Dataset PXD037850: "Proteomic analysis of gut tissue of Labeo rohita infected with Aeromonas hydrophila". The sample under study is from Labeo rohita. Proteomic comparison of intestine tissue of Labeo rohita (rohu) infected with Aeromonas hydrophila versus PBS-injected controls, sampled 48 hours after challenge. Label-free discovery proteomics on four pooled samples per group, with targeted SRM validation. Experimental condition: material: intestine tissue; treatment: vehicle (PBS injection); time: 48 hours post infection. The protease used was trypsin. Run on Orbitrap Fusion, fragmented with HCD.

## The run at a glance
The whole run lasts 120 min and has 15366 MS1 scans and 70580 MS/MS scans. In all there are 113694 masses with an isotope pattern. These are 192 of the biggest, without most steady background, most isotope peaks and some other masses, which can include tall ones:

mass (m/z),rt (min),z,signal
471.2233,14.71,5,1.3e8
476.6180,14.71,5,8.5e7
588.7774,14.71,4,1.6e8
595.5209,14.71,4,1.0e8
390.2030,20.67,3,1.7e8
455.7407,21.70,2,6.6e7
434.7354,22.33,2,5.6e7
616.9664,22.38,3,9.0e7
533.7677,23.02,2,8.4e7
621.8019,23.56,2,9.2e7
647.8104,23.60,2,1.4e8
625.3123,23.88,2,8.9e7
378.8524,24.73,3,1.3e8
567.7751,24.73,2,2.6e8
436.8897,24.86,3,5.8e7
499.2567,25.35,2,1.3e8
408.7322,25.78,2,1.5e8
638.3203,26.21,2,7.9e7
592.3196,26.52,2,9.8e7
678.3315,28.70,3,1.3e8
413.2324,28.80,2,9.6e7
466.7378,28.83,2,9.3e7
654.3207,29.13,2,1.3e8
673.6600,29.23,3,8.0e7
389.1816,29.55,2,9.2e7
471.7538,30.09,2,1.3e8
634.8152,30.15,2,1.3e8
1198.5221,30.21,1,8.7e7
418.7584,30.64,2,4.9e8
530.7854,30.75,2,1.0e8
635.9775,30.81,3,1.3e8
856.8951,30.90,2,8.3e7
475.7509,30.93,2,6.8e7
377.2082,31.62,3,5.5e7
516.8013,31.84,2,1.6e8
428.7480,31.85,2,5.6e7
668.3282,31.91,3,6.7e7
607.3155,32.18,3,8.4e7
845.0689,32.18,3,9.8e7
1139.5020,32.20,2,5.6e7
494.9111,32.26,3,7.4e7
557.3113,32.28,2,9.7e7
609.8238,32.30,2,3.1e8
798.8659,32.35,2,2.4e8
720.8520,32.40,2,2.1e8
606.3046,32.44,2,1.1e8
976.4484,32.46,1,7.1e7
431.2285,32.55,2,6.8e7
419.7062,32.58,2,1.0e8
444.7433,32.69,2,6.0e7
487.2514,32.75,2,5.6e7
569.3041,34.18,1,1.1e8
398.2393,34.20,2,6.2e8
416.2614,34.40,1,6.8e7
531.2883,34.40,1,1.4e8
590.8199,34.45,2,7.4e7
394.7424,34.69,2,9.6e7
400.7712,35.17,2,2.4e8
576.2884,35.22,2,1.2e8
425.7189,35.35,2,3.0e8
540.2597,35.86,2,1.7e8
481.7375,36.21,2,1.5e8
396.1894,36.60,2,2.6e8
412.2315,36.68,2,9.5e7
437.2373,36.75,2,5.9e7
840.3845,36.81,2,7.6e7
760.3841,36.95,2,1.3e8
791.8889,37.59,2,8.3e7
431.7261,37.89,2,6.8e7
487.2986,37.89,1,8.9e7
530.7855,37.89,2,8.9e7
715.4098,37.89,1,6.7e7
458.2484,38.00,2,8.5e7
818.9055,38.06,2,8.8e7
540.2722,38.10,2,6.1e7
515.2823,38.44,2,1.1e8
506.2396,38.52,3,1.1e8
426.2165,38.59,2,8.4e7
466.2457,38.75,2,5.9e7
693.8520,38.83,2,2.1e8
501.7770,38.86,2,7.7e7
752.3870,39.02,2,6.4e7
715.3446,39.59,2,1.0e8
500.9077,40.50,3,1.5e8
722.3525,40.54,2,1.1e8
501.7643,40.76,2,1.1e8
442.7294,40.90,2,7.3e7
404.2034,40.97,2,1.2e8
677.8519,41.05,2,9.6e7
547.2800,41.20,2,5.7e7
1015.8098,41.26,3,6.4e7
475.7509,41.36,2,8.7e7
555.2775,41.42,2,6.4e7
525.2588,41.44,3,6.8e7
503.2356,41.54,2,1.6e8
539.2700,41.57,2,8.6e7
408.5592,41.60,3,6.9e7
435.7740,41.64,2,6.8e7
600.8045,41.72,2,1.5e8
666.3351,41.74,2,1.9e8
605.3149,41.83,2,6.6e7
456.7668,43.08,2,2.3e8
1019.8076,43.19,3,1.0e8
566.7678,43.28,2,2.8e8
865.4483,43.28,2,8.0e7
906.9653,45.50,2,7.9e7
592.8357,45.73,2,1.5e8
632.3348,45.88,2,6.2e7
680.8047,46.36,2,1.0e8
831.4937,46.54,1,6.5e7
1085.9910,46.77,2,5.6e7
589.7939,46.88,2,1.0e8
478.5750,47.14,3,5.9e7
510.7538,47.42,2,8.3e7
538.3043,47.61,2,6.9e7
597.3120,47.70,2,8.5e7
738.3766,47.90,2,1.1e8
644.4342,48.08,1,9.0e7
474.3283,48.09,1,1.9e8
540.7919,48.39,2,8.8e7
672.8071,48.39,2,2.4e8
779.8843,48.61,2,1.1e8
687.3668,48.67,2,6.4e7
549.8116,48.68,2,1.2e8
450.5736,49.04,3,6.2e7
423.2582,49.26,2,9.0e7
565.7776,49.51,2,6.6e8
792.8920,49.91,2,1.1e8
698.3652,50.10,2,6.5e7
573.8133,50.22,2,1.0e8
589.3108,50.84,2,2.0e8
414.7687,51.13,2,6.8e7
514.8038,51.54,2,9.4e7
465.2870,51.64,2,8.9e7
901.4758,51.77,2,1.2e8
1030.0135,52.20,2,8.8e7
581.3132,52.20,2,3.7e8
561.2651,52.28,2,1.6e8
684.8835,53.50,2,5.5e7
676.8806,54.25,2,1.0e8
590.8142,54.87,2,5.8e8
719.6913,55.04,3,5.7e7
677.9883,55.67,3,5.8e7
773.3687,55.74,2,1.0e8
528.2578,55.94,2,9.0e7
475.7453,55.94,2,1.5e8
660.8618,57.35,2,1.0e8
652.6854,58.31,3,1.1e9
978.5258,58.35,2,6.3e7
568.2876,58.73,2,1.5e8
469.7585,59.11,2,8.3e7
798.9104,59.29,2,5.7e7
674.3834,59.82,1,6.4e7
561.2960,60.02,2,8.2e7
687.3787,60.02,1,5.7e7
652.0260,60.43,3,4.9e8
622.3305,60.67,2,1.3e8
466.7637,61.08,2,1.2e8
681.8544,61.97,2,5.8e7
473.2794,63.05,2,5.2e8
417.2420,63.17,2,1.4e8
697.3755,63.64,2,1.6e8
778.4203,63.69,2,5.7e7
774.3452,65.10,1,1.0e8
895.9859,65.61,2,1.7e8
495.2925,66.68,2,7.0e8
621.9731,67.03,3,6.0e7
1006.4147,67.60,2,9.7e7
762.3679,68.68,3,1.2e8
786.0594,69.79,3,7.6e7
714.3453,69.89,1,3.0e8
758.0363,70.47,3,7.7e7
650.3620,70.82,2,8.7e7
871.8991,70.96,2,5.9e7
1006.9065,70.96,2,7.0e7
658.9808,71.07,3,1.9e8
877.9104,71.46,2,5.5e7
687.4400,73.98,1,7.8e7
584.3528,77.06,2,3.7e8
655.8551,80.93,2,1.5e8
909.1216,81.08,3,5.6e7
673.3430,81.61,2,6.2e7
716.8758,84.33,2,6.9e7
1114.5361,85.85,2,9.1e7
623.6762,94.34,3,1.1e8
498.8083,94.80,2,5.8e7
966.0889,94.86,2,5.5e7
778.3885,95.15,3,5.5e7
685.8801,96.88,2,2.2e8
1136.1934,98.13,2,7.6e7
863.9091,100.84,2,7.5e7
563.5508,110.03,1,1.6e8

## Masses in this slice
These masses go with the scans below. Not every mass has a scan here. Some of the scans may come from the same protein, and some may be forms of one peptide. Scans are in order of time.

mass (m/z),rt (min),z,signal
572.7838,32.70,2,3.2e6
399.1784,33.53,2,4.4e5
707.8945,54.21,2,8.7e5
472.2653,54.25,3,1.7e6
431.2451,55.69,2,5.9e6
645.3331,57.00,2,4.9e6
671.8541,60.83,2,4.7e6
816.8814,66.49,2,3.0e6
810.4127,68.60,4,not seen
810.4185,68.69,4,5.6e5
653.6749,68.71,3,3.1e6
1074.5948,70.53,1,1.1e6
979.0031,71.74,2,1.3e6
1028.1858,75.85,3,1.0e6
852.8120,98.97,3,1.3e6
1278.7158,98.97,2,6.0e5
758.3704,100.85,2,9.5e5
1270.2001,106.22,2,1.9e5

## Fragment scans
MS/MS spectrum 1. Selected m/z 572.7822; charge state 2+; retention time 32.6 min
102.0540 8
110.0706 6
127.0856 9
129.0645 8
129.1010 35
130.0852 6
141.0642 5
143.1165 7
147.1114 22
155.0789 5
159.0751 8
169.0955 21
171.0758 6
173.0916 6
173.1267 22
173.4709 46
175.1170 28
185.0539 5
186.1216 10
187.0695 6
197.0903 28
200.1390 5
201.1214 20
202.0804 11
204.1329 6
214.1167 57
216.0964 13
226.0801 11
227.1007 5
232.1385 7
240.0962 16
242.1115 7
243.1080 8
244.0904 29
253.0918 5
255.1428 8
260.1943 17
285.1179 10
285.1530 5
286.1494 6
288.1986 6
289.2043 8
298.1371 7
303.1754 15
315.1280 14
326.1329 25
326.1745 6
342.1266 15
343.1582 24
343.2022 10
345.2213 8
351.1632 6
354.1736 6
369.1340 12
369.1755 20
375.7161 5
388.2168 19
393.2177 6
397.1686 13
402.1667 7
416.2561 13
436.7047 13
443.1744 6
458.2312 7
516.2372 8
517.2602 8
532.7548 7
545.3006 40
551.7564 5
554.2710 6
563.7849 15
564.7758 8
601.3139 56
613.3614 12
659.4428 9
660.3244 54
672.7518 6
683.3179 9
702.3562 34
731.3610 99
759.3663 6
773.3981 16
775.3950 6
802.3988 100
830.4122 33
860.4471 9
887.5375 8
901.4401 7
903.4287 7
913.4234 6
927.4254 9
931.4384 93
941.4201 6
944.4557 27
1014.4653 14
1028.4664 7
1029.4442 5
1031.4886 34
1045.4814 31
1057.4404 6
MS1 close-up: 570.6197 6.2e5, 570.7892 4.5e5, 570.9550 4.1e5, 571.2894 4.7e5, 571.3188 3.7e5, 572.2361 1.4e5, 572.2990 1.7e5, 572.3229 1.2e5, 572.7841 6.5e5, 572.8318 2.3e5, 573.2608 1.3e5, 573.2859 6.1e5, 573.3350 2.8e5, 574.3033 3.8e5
Explained peaks: 175.12 is y1 +R | 303.18 is y2 +Q | 416.26 is y3 +L | 545.30 is y4 +E | 660.32 is y5 +D | 731.36 is y6 +A | 802.40 is y7 +A | 931.44 is y8 +E | 1045.48 is y9 +N | 214.12 is b2 +VN | 343.16 is b3 +E | 286.15 is y2-NH3 | 913.42 is y8-H2O | 197.09 is b2-NH3 | 326.13 is b3-NH3 | 397.17 is b4-NH3 | 186.12 is a2 | 159.08 is int. AD-CO | 187.07 is int. AD | 216.10 is int. NE-CO | 226.08 is int. NE-H2O | 244.09 is int. NE | 315.13 is int. NEA | 102.05 is imm E
Best candidate: VNEAADELQR
Match confidence: 0.99
Competing matches: nothing close
Protein: Collagen alpha-6(VI) chain (H4Q32_017381, A0ABQ8LZM1)

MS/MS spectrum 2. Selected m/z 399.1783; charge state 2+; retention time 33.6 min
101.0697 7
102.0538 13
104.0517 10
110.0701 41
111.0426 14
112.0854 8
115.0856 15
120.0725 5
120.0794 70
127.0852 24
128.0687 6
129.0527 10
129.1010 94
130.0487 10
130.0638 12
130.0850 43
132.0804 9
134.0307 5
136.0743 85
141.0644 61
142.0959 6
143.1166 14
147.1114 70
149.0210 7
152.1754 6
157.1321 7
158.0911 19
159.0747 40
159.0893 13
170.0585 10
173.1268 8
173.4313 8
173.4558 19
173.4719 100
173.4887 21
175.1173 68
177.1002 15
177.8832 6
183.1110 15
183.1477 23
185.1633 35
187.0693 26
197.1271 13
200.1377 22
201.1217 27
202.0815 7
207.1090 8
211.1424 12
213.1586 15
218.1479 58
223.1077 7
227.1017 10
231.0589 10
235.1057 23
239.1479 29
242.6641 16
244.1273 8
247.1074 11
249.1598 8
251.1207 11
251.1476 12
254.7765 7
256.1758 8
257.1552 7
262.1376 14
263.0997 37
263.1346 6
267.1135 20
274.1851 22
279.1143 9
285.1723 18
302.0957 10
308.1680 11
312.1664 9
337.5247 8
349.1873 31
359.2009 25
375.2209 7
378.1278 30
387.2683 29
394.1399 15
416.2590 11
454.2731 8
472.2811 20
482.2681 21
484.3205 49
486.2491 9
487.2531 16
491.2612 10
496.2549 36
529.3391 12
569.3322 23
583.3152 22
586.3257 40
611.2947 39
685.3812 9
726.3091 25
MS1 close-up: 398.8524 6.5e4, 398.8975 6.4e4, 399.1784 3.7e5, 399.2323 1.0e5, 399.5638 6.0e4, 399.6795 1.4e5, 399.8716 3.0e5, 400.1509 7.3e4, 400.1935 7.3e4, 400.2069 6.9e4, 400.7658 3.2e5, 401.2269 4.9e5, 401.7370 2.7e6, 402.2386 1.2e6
Explained peaks: 147.11 is y1 +K | 218.15 is y2 +A | 349.19 is y3 +M | 496.25 is y4 +F | 726.31 is y6 +DD | 187.07 is b2 +AD | 302.10 is b3 +D | 129.10 is y1-H2O | 130.09 is y1-NH3 | 200.14 is y2-H2O | 201.12 is y2-NH3 | 159.07 is a2 | 378.13 is int. DDF | 394.14 is int. DFM | 104.05 is imm M | 120.08 is imm F
Best candidate: ADDFMAK
Match confidence: 0.99
Competing matches: nothing close
Protein: Collagen alpha-6(VI) chain (H4Q32_017381, A0ABQ8LZM1)

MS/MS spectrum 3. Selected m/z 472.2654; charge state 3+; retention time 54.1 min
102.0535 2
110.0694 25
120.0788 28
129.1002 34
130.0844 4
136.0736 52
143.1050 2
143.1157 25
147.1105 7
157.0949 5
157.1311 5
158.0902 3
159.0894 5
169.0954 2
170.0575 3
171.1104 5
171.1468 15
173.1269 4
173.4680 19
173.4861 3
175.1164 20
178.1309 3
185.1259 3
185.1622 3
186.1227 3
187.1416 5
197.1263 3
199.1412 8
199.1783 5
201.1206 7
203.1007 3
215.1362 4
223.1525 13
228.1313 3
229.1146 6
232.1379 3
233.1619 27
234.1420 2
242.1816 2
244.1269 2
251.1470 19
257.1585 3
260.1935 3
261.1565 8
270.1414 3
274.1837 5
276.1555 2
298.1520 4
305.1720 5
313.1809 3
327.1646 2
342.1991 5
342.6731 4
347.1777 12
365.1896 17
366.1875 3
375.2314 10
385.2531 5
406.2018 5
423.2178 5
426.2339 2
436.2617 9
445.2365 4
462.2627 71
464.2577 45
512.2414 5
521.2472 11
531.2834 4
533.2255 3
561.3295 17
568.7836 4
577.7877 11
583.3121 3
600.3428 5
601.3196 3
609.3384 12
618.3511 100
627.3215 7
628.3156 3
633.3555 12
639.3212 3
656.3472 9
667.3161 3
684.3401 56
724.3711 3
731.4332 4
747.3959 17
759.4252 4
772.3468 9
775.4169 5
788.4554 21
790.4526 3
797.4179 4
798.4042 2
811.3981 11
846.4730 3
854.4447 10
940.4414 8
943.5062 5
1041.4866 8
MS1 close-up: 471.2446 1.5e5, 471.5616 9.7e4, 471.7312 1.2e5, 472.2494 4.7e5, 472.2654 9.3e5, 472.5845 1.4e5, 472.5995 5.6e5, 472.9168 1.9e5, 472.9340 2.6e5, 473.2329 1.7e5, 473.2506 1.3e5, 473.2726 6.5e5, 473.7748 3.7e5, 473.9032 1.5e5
Explained peaks: 175.12 is y1 +R | 274.18 is y2 +V | 375.23 is y3 +T | 462.26 is y4 +S | 561.33 is y5 +V | 618.35 is y6 +G | 731.43 is y7 +I | 788.46 is y8 +G | 251.15 is b2 +HI | 365.19 is b3 +N | 464.26 is b4 +V | 627.32 is b5 +Y | 684.34 is b6 +G | 342.67 is b6²⁺ | 797.42 is b7 +I | 854.44 is b8 +G | 158.09 is y1-NH3 | 257.16 is y2-NH3 | 445.24 is y4-NH3 | 600.34 is y6-H2O | 601.32 is y6-NH3 | 347.18 is b3-H2O | 667.32 is b6-NH3 | 223.15 is a2 | 436.26 is a4 | 656.35 is a6 | 129.10 is int. GV-CO | 143.12 is int. GI-CO | 157.09 is int. GV | 171.11 is int. GI | 173.13 is int. TV-CO | 201.12 is int. TV | 228.13 is int. IN | 244.13 is int. GVS | 110.07 is imm H | 136.07 is imm Y
Best candidate: HINVYGIGVSTVR
Match confidence: 0.99
Competing matches: nothing close
Protein: Collagen alpha-6(VI) chain (H4Q32_017381, A0ABQ8LZM1)

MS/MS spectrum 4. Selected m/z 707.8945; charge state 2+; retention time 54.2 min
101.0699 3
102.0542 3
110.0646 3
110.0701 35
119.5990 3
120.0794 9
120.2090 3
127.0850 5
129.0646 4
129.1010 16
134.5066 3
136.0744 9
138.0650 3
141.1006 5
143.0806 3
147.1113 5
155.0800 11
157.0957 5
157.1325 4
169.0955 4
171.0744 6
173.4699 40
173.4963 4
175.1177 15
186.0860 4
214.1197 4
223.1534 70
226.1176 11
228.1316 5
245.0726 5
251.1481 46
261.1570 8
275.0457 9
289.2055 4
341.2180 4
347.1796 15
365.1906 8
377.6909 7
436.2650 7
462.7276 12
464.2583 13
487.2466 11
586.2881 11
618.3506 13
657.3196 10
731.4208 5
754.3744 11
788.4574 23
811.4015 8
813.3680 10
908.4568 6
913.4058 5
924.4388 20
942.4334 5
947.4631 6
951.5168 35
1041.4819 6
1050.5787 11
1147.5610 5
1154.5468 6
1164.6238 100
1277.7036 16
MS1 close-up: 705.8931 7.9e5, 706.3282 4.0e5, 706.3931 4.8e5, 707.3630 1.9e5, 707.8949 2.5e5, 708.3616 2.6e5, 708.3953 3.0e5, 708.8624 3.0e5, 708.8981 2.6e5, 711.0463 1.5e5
The same neutral mass as scan 3, in a different charge state and at about the same time. Shared peaks include scan 3's b2, b3, b4, y1, y6 and y8.
Explained peaks: 175.12 is y1 +R | 618.35 is y6 | 788.46 is y8 +GI | 951.52 is y9 +Y | 1050.58 is y10 +V | 1164.62 is y11 +N | 1277.70 is y12 +I | 251.15 is b2 +HI | 365.19 is b3 +N | 464.26 is b4 +V | 347.18 is b3-H2O | 223.15 is a2 | 436.27 is a4 | 129.10 is int. GV-CO | 157.10 is int. GV | 228.13 is int. IN | 110.07 is imm H | 136.07 is imm Y
Best candidate: HINVYGIGVSTVR
Match confidence: 0.99
Competing matches: nothing close
Protein: Collagen alpha-6(VI) chain (H4Q32_017381, A0ABQ8LZM1)

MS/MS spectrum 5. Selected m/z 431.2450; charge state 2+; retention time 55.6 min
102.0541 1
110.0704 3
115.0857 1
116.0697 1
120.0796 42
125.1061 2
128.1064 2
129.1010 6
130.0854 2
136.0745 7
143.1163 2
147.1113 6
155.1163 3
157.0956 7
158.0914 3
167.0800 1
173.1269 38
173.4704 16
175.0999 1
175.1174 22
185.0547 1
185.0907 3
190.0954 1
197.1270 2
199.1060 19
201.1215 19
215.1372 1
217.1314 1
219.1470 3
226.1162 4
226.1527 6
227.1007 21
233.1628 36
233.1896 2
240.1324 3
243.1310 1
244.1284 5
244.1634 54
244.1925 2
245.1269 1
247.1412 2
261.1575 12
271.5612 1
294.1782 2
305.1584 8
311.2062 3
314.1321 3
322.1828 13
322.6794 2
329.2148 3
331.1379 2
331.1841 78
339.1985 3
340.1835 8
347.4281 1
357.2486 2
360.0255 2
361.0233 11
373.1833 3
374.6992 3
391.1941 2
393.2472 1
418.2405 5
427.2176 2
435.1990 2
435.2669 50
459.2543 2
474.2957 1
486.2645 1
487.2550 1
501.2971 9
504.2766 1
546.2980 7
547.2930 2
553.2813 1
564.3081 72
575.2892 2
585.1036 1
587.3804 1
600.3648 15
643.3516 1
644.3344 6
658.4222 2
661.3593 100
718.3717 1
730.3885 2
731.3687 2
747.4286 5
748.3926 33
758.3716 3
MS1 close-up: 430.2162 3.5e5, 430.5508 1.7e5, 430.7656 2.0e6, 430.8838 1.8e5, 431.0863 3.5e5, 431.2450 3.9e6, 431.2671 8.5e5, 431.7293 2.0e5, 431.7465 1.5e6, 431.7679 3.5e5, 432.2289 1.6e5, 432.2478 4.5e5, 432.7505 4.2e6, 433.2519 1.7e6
Explained peaks: 175.12 is y1 +R | 322.18 is y2 +F | 435.27 is y3 +L | 564.31 is y4 +E | 661.36 is y5 +P | 331.18 is y5²⁺ | 748.39 is y6 +S | 374.70 is y6²⁺ | 201.12 is b2 +IS | 427.22 is b4 +PE | 158.09 is y1-NH3 | 305.16 is y2-NH3 | 418.24 is y3-NH3 | 546.30 is y4-H2O | 643.35 is y5-H2O | 644.33 is y5-NH3 | 731.37 is y6-NH3 | 173.13 is a2 | 157.10 is int. SP-CO | 167.08 is int. SP-H2O | 185.09 is int. SP | 199.11 is int. PE-CO | 215.14 is int. EL-CO | 227.10 is int. PE | 243.13 is int. EL | 314.13 is int. SPE | 340.18 is int. PEL | 102.05 is imm E | 120.08 is imm F
Best candidate: ISPELFR
Match confidence: 0.99
Competing matches: nothing close
Protein: Collagen alpha-6(VI) chain (H4Q32_017381, A0ABQ8LZM1)
Likely co-fragmented peptide: LFVGSIPK [z=2] - 147.11 is y1 | 244.16 is y2 | 261.16 is b2 | 357.25 is y3 | 501.30 is y5 | 504.28 is b5 | 600.36 is y6 | 747.43 is y7

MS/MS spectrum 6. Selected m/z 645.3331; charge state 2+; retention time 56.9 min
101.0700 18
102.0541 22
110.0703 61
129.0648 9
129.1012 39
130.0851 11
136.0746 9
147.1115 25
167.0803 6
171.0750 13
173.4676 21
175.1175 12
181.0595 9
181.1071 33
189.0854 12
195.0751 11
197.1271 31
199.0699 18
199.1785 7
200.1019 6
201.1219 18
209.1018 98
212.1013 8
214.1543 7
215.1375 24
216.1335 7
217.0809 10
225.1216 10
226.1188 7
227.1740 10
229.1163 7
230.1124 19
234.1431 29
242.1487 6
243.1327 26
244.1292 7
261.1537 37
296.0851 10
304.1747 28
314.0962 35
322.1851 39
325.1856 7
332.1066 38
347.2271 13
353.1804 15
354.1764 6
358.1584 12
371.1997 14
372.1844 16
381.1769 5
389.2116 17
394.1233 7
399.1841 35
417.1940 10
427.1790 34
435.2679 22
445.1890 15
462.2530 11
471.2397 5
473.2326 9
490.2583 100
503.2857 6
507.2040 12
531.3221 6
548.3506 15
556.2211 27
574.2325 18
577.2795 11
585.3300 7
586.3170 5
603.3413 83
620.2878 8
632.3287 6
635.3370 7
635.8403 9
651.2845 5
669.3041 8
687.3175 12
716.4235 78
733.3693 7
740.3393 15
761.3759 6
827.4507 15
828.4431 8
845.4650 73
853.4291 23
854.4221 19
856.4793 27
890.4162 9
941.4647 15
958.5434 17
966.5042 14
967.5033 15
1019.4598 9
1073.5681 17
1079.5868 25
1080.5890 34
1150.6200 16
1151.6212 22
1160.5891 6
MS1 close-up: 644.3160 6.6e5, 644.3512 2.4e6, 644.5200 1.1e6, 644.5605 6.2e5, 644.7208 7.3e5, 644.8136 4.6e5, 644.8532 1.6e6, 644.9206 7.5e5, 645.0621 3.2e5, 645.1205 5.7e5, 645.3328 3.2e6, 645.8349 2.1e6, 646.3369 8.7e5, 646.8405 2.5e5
Explained peaks: 147.11 is y1 +K | 261.15 is y2 +N | 389.21 is y3 +Q | 490.26 is y4 +T | 603.34 is y5 +I | 716.42 is y6 +I | 845.47 is y7 +E | 958.54 is y8 +L | 1073.57 is y9 +D | 217.08 is b2 +ES | 332.11 is b3 +D | 445.19 is b4 +L | 574.23 is b5 +E | 687.32 is b6 +I | 129.10 is y1-H2O | 130.09 is y1-NH3 | 244.13 is y2-NH3 | 371.20 is y3-H2O | 372.18 is y3-NH3 | 473.23 is y4-NH3 | 585.33 is y5-H2O | 586.32 is y5-NH3 | 827.45 is y7-H2O | 828.44 is y7-NH3 | 199.07 is b2-H2O | 314.10 is b3-H2O | 427.18 is b4-H2O | 556.22 is b5-H2O | 669.30 is b6-H2O | 102.05 is a1 | 189.09 is a2 | 417.19 is a4 | 197.13 is int. IT-H2O | 199.18 is int. II-CO | 201.12 is int. DL-CO | 212.10 is int. TQ-H2O | 215.14 is int. IT | 225.12 is int. LE-H2O | 227.17 is int. II | 229.12 is int. DL | 230.11 is int. TQ | 243.13 is int. LE | 358.16 is int. DLE | 471.24 is int. DLEI | 101.07 is imm Q
Best candidate: ESDLEIITQNK
Match confidence: 0.99
Competing matches: nothing close
Protein: Collagen alpha-6(VI) chain (H4Q32_017381, A0ABQ8LZM1)
Likely co-fragmented peptide: HALIIYDDLSK [z=2] - 209.10 is b2 | 234.14 is y2 | 322.19 is b3 | 347.23 is y3 | 435.27 is b4 | 462.25 is y4 | 548.35 is b5 | 577.28 is y5 | 740.34 is y6 | 853.43 is y7 | 941.46 is b8 | 966.50 is y8 | 1079.59 is y9 | 1150.62 is y10

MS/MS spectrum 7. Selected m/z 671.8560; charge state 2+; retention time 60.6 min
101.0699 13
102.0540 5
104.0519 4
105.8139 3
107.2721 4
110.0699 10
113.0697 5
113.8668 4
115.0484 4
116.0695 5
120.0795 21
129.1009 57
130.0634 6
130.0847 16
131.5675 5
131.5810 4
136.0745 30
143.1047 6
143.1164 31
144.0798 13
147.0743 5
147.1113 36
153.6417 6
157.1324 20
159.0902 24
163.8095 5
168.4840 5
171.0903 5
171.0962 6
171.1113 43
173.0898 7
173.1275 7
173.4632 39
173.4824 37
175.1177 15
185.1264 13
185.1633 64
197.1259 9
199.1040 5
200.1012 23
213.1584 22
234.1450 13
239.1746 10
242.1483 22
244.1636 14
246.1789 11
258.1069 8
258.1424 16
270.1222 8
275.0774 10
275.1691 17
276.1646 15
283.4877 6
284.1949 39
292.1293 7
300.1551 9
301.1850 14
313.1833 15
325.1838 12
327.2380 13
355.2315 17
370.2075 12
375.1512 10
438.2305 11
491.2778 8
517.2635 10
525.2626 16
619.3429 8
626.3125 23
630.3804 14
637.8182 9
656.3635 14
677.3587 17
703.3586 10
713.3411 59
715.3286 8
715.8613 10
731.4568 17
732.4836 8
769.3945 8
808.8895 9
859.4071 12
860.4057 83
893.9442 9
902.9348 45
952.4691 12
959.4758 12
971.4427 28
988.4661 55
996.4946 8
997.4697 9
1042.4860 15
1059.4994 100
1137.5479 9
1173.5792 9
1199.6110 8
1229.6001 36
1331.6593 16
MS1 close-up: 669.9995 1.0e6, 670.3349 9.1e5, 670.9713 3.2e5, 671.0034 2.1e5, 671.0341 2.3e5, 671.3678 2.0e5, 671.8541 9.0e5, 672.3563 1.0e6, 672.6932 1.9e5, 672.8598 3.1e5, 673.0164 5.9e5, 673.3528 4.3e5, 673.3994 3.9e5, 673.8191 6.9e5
Explained peaks: 147.11 is y1 +K | 275.17 is y2 +Q | 438.23 is y3 +Y | 525.26 is y4 +S | 626.31 is y5 +T | 713.34 is y6 +S | 860.41 is y7 +F | 988.47 is y8 +Q | 1059.50 is y9 +A | 1229.60 is y11 +GI | 171.11 is b2 +IG | 284.19 is b3 +I | 355.23 is b4 +A | 129.10 is y1-H2O | 130.08 is y1-NH3 | 258.14 is y2-NH3 | 971.44 is y8-NH3 | 143.12 is a2 | 327.24 is a4 | 157.13 is int. IA-CO | 185.13 is int. IA | 200.10 is int. AQ | 242.15 is int. GIA | 292.13 is int. YQ | 313.18 is int. IAQ | 370.21 is int. GIAQ | 101.07 is imm Q | 120.08 is imm F | 136.07 is imm Y
Best candidate: IGIAQFSTSYQK
Match confidence: 0.99
Competing matches: nothing close
Protein: Collagen alpha-6(VI) chain (H4Q32_017381, A0ABQ8LZM1)

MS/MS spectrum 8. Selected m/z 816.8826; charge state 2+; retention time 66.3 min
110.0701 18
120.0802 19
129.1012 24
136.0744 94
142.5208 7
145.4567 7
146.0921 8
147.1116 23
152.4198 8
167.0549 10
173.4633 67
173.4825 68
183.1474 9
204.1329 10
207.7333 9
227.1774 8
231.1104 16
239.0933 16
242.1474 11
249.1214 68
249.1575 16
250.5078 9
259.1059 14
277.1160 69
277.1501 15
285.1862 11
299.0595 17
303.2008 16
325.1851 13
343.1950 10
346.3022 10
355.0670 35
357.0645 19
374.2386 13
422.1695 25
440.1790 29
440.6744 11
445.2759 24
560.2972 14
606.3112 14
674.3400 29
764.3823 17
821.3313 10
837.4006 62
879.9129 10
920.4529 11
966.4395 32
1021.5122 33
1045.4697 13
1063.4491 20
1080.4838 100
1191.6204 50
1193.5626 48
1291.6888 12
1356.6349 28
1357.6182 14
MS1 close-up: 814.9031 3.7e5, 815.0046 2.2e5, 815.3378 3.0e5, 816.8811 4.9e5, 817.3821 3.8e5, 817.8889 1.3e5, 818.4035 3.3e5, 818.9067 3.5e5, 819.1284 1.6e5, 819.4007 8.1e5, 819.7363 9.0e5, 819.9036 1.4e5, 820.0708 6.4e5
Explained peaks: 147.11 is y1 +K | 303.20 is y3 +GV | 374.24 is y4 +A | 445.28 is y5 +A | 560.30 is y6 +D | 674.34 is y7 +N | 837.40 is y8 +Y | 966.44 is y9 +E | 1080.48 is y10 +N | 1193.56 is y11 +L | 1356.63 is y12 +Y | 277.12 is b2 +EF | 440.18 is b3 +Y | 129.10 is y1-H2O | 1063.45 is y10-NH3 | 259.11 is b2-H2O | 422.17 is b3-H2O | 249.12 is a2 | 249.16 is int. YL-CO | 277.15 is int. YL | 120.08 is imm F | 136.07 is imm Y
Best candidate: EFYLNEYNDAAGVK
Match confidence: 0.99
Competing matches: nothing close
Protein: Collagen alpha-6(VI) chain (H4Q32_017381, A0ABQ8LZM1)

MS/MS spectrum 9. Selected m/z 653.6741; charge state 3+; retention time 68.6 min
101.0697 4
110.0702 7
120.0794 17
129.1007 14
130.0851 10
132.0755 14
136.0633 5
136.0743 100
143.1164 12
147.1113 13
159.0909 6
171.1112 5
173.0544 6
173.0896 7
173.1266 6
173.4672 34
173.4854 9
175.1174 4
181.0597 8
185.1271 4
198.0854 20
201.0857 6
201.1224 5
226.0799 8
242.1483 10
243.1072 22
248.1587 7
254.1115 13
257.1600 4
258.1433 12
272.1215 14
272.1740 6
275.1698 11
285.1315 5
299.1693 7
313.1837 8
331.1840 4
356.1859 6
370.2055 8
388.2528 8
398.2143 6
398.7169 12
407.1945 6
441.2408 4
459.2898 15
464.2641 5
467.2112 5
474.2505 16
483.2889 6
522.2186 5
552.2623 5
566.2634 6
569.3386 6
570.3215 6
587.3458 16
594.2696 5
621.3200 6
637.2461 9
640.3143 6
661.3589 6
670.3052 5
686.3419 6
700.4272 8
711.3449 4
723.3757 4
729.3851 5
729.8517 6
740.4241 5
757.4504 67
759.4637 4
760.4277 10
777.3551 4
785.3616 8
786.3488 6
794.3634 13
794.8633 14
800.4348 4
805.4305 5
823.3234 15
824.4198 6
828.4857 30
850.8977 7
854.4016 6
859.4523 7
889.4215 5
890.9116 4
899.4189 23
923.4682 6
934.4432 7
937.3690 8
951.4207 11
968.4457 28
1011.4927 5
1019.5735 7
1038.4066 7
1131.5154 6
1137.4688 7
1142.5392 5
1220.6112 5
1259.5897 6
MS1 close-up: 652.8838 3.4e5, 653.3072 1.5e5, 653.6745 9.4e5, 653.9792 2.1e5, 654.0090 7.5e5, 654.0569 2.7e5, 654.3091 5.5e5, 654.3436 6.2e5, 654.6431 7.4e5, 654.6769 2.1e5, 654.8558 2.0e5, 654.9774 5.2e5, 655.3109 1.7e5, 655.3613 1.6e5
Explained peaks: 147.11 is y1 +K | 275.17 is y2 +Q | 388.25 is y3 +L | 459.29 is y4 +A | 587.35 is y5 +Q | 700.43 is y6 +L | 757.45 is y7 +G | 828.49 is y8 +A | 1220.61 is y11 +DNY | 243.11 is b2 +NQ | 356.19 is b3 +I | 640.31 is b5 +FH | 854.40 is b7 +VD | 968.45 is b8 +N | 1131.52 is b9 +Y | 566.26 is b9²⁺ | 1259.59 is b11 +AG | 129.10 is y1-H2O | 130.09 is y1-NH3 | 257.16 is y2-H2O | 258.14 is y2-NH3 | 570.32 is y5-NH3 | 740.42 is y7-NH3 | 226.08 is b2-NH3 | 951.42 is b8-NH3 | 143.12 is int. GL-CO | 171.11 is int. GL | 185.13 is int. AL | 242.15 is int. QI | 285.13 is int. FH | 299.17 is int. GLQ | 313.18 is int. LQA | 370.21 is int. AGLQ | 398.21 is int. IFH | 441.24 is int. QALQ | 101.07 is imm Q | 110.07 is imm H | 120.08 is imm F | 136.07 is imm Y
Best candidate: NQIFHVDNYAGLQALQK
Match confidence: 0.99
Competing matches: nothing close
Protein: Collagen alpha-6(VI) chain (H4Q32_017381, A0ABQ8LZM1)

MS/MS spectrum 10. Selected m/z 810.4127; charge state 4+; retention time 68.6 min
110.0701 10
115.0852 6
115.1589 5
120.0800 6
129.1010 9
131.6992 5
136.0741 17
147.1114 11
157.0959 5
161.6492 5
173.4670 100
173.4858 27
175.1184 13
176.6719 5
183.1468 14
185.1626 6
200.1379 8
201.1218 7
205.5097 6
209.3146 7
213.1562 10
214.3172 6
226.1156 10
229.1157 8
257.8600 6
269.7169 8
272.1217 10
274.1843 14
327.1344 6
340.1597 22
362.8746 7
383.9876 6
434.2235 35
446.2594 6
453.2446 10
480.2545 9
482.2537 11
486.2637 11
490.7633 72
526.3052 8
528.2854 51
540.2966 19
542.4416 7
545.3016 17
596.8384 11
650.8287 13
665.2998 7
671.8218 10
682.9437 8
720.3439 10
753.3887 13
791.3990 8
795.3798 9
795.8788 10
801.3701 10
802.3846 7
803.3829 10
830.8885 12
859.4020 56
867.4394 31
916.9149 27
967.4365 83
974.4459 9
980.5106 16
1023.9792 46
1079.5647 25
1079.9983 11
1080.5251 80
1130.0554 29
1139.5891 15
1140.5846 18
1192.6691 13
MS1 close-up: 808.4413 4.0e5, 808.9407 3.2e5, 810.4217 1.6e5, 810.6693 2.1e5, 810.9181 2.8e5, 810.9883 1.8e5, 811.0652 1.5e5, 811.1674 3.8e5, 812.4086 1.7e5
Explained peaks: 175.12 is y1 +R | 545.30 is y4 +ELQ | 650.83 is y11²⁺ | 795.38 is y14²⁺ +SSD | 830.89 is y15²⁺ +A | 859.40 is y16²⁺ +G | 916.91 is y17²⁺ +D | 967.44 is y18²⁺ +T | 1023.98 is y19²⁺ +I | 1080.53 is y20²⁺ +L | 1130.06 is y21²⁺ +V | 791.40 is y22³⁺ +L | 528.29 is b5 | 753.39 is b7 +PQ | 867.44 is b8 +N | 434.22 is b8²⁺ | 980.51 is b9 +L | 490.76 is b9²⁺ | 540.30 is b10²⁺ +V | 1192.67 is b11 +L | 596.84 is b11²⁺ | 482.25 is b9-NH3²⁺ | 129.10 is int. GV-CO | 157.10 is int. GV | 185.16 is int. LV-CO | 213.16 is int. LV | 226.12 is int. PQ | 272.12 is int. EAA | 340.16 is int. PQN | 453.24 is int. PQNL | 795.88 is y14²⁺ 13C
Best candidate: RQSGVPQNLVLITDGASSDRVNEAADELQR
Match confidence: 0.90
Competing matches: nothing close
Protein: Collagen alpha-6(VI) chain (H4Q32_017381, A0ABQ8LZM1)

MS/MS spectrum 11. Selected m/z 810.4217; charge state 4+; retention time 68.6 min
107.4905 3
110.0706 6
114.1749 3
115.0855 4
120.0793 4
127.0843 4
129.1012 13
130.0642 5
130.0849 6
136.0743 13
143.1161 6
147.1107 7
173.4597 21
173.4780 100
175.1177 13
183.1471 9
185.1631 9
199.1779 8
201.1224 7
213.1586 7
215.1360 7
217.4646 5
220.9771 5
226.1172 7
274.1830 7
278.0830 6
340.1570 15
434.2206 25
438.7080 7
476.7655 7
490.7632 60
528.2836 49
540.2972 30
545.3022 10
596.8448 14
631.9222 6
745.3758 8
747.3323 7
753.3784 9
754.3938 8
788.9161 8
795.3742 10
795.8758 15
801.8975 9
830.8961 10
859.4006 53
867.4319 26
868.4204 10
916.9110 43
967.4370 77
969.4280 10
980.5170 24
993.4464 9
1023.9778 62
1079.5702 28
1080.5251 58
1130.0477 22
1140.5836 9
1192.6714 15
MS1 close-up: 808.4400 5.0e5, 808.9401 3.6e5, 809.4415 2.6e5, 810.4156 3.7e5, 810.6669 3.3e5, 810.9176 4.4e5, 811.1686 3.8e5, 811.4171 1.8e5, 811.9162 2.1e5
The same precursor as scan 10 and at about the same time. Shared peaks include scan 10's y14²⁺, y15²⁺, y16²⁺, y17²⁺, y18²⁺, y19²⁺, y20²⁺ and y21²⁺.
Explained peaks: 175.12 is y1 +R | 545.30 is y4 +ELQ | 795.37 is y14²⁺ | 830.90 is y15²⁺ +A | 859.40 is y16²⁺ +G | 916.91 is y17²⁺ +D | 967.44 is y18²⁺ +T | 1023.98 is y19²⁺ +I | 1080.53 is y20²⁺ +L | 1130.05 is y21²⁺ +V | 528.28 is b5 | 867.43 is b8 +PQN | 434.22 is b8²⁺ | 980.52 is b9 +L | 490.76 is b9²⁺ | 540.30 is b10²⁺ +V | 1192.67 is b11 +L | 596.84 is b11²⁺ | 185.16 is int. LV-CO | 213.16 is int. LV | 215.14 is int. IT | 226.12 is int. PQ | 340.16 is int. PQN | 795.88 is y14²⁺ 13C
Best candidate: RQSGVPQNLVLITDGASSDRVNEAADELQR
Match confidence: 0.90
Competing matches: nothing close
Protein: Collagen alpha-6(VI) chain (H4Q32_017381, A0ABQ8LZM1)

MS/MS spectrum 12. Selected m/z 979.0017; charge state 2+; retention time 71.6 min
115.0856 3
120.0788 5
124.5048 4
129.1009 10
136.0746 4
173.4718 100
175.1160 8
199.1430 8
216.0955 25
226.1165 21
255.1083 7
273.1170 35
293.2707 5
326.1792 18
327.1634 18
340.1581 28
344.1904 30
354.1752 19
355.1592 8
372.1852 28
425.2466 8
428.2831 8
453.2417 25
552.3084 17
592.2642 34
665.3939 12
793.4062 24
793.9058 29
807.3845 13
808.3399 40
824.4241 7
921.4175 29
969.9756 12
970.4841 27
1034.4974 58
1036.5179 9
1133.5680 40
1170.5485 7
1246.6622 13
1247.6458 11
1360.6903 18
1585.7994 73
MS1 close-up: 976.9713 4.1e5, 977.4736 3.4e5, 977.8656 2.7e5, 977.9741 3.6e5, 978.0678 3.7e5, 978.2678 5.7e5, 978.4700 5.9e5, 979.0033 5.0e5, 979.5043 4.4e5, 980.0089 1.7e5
Explained peaks: 175.12 is y1 +R | 592.26 is y6 | 808.34 is y8 +TD | 921.42 is y9 +I | 1034.50 is y10 +L | 1133.57 is y11 +V | 1246.66 is y12 +L | 1360.69 is y13 +N | 1585.80 is y15 +PQ | 793.41 is y15²⁺ | 216.10 is b2 +QS | 273.12 is b3 +G | 372.19 is b4 +V | 824.42 is b8 | 255.11 is b3-H2O | 354.18 is b4-H2O | 355.16 is b4-NH3 | 807.38 is b8-NH3 | 344.19 is a4 | 969.98 is prec-H2O²⁺ | 970.48 is prec-NH3²⁺ | 226.12 is int. PQ | 340.16 is int. PQN | 453.24 is int. PQNL | 552.31 is int. PQNLV | 665.39 is int. PQNLVL | 793.91 is y15²⁺ 13C
Best candidate: QSGVPQNLVLITDGASSDR
Match confidence: 0.99
Competing matches: nothing close
Protein: Collagen alpha-6(VI) chain (H4Q32_017381, A0ABQ8LZM1)

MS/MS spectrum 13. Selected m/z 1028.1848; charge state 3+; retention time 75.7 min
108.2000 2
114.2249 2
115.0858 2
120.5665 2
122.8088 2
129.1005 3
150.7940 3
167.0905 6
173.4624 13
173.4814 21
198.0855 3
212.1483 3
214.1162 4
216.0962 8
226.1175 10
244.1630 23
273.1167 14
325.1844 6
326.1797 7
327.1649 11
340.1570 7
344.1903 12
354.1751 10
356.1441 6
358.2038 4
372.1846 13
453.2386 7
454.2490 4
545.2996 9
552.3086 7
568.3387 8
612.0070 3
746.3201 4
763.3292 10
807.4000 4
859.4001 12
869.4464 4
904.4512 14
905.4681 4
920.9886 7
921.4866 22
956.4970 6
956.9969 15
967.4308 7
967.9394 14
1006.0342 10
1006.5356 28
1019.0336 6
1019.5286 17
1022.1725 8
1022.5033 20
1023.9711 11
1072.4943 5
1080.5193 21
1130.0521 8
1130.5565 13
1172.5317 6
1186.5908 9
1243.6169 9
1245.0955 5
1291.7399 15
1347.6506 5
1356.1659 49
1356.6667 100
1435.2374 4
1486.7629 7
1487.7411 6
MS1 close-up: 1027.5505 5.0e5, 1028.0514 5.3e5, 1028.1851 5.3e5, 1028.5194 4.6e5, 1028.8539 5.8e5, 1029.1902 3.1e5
Against scan 10, this peptide measures about 156.09 Da lighter. Shared peaks include scan 10's y4, y16²⁺, y18²⁺, y19²⁺, y20²⁺ and y21²⁺.
Explained peaks: 545.30 is y4 | 859.40 is y16²⁺ | 967.43 is y18²⁺ +TD | 1023.97 is y19²⁺ +I | 1080.52 is y20²⁺ +L | 1130.05 is y21²⁺ +V | 1186.59 is y22²⁺ +L | 1243.62 is y23²⁺ +N | 1356.17 is y25²⁺ +PQ | 216.10 is b2 +QS | 273.12 is b3 +G | 372.18 is b4 +V | 1019.53 is b20²⁺ | 1347.65 is y25-NH3²⁺ | 198.09 is b2-H2O | 354.18 is b4-H2O | 807.40 is b8-NH3 | 905.47 is b9-H2O | 344.19 is a4 | 1022.17 is prec-H2O³⁺ | 1022.50 is prec-NH3³⁺ | 325.18 is int. VPQ | 340.16 is int. PQN | 453.24 is int. PQNL | 552.31 is int. PQNLV | 967.94 is y18²⁺ 13C | 1130.56 is y21²⁺ 13C | 1356.67 is y25²⁺ 13C
Best candidate: QSGVPQNLVLITDGASSDRVNEAADELQR
Match confidence: 0.90
Competing matches: nothing close
Protein: Collagen alpha-6(VI) chain (H4Q32_017381, A0ABQ8LZM1)

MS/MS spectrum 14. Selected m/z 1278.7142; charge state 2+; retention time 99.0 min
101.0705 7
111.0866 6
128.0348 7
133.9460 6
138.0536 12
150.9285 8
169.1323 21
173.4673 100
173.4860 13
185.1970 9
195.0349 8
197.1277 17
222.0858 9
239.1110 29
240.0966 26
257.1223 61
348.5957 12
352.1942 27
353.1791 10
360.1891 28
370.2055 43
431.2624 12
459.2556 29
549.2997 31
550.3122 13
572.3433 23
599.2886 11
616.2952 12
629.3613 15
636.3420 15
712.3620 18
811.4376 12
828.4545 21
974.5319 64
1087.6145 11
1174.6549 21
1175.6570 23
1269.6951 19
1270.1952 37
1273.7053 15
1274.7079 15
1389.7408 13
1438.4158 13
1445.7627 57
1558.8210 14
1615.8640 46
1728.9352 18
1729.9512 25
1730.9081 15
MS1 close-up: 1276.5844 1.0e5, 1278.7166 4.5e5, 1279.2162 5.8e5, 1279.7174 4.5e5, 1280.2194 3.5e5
Explained peaks: 636.34 is y5 | 974.53 is y8 +PQL | 1087.61 is y9 +L | 1174.65 is y10 +S | 1273.71 is y11 +V | 1445.76 is y13 +GD | 1615.86 is y15 +GI | 1728.94 is y16 +I | 257.12 is b2 +QQ | 370.21 is b3 +I | 828.45 is b7 | 239.11 is b2-H2O | 240.10 is b2-NH3 | 352.19 is b3-H2O | 353.18 is b3-NH3 | 549.30 is b5-NH3 | 712.36 is b6-NH3 | 101.07 is a1 | 1269.70 is prec-H2O²⁺ | 1270.20 is prec-NH3²⁺ | 169.13 is int. PV-CO | 197.13 is int. PV | 360.19 is int. PVY | 459.26 is int. PVYV | 572.34 is int. PVYVI | 629.36 is int. PVYVIG | 1175.66 is y10 13C | 1274.71 is y11 13C | 1729.95 is y16 13C
Best candidate: QQIPVYVIGIGDVSLPQLNYIAR
Match confidence: 0.90
Competing matches: nothing close
Protein: Collagen alpha-6(VI) chain (H4Q32_017381, A0ABQ8LZM1)

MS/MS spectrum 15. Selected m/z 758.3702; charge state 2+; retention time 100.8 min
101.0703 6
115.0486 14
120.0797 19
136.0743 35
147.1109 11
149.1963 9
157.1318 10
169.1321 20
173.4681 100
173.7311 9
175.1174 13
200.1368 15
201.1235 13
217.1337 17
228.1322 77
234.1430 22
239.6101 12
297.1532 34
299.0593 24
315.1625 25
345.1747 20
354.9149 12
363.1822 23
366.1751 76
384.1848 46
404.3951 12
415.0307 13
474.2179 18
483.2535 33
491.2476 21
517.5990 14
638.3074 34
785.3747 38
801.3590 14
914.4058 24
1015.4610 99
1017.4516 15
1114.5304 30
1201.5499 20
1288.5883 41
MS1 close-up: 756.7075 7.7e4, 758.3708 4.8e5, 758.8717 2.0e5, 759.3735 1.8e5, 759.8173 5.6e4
Explained peaks: 147.11 is y1 +K | 234.14 is y2 +S | 363.18 is y3 +E | 638.31 is y5 +FQ | 785.37 is y6 +F | 914.41 is y7 +E | 1015.46 is y8 +T | 1114.53 is y9 +V | 1201.55 is y10 +S | 1288.59 is y11 +S | 115.05 is b1 +[Carbamyl]-A | 228.13 is b2 +L | 315.16 is b3 +S | 345.17 is y3-H2O | 474.22 is y4-NH3 | 297.15 is b3-H2O | 384.18 is b4-H2O | 483.25 is b5-H2O | 200.14 is a2 | 101.07 is imm Q | 120.08 is imm F
Best candidate: [Carbamyl]-ALSSVTEFFQESK
Match confidence: 0.85
Competing matches: nothing close
Protein: Collagen alpha-6(VI) chain (H4Q32_017381, A0ABQ8LZM1)

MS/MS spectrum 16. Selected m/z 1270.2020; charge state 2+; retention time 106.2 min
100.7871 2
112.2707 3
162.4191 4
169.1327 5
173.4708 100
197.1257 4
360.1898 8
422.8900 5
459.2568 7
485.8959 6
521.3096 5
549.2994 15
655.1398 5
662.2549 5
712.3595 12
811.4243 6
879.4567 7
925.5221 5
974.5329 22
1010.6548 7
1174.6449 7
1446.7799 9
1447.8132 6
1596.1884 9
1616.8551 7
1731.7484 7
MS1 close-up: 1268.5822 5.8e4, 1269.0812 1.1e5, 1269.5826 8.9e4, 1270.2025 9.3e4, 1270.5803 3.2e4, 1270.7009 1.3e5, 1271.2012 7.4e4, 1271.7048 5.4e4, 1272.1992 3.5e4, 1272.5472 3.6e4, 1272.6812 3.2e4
Relative to scan 14, this peptide measures about 17.02 Da lighter. Shared peaks include that scan's y8 and y10. Moved by the same mass: scan 14's b7 to 811.42.
Explained peaks: 974.53 is y8 | 1174.64 is y10 +SL | 549.30 is b5 | 712.36 is b6 +Y | 811.42 is b7 +V | 360.19 is int. PVY | 459.26 is int. PVYV
Best candidate: [Gln->pyro-Glu]-QQIPVYVIGIGDVSLPQLNYIAR
Match confidence: 0.60
Competing matches: nothing close
Protein: Collagen alpha-6(VI) chain (H4Q32_017381, A0ABQ8LZM1), if the peptide is right

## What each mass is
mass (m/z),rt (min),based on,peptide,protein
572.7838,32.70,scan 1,VNEAADELQR,Collagen alpha-6(VI) chain (A0ABQ8LZM1)
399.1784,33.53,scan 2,ADDFMAK,Collagen alpha-6(VI) chain (A0ABQ8LZM1)
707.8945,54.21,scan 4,HINVYGIGVSTVR,Collagen alpha-6(VI) chain (A0ABQ8LZM1)
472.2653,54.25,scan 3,HINVYGIGVSTVR,Collagen alpha-6(VI) chain (A0ABQ8LZM1)
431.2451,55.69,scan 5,ISPELFR,Collagen alpha-6(VI) chain (A0ABQ8LZM1)
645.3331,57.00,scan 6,ESDLEIITQNK,Collagen alpha-6(VI) chain (A0ABQ8LZM1)
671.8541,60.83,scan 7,IGIAQFSTSYQK,Collagen alpha-6(VI) chain (A0ABQ8LZM1)
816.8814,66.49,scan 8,EFYLNEYNDAAGVK,Collagen alpha-6(VI) chain (A0ABQ8LZM1)
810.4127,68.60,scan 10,RQSGVPQNLVLITDGASSDRVNEAADELQR,Collagen alpha-6(VI) chain (A0ABQ8LZM1)
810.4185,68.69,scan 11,RQSGVPQNLVLITDGASSDRVNEAADELQR,Collagen alpha-6(VI) chain (A0ABQ8LZM1)
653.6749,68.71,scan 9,NQIFHVDNYAGLQALQK,Collagen alpha-6(VI) chain (A0ABQ8LZM1)
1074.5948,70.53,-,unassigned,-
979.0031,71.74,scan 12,QSGVPQNLVLITDGASSDR,Collagen alpha-6(VI) chain (A0ABQ8LZM1)
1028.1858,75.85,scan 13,QSGVPQNLVLITDGASSDRVNEAADELQR,Collagen alpha-6(VI) chain (A0ABQ8LZM1)
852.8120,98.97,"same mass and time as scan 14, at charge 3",QQIPVYVIGIGDVSLPQLNYIAR,Collagen alpha-6(VI) chain (A0ABQ8LZM1)
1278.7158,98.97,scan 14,QQIPVYVIGIGDVSLPQLNYIAR,Collagen alpha-6(VI) chain (A0ABQ8LZM1)
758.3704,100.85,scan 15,[Carbamyl]-ALSSVTEFFQESK,Collagen alpha-6(VI) chain (A0ABQ8LZM1)
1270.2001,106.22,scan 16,[Gln->pyro-Glu]-QQIPVYVIGIGDVSLPQLNYIAR (uncertain),"Collagen alpha-6(VI) chain (A0ABQ8LZM1), if the peptide is right"

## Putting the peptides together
- Scans 1, 2, 3, 4, 5, 6, 7, 8, 9, 10, 11, 12, 13, 14 and 15: 13 peptides of Collagen alpha-6(VI) chain (H4Q32_017381, A0ABQ8LZM1). These scans cover residues 1044-1091, 1143-1175, 1193-1205 and 1209-1261 of its 2437 residues. Scan 16 may belong here too.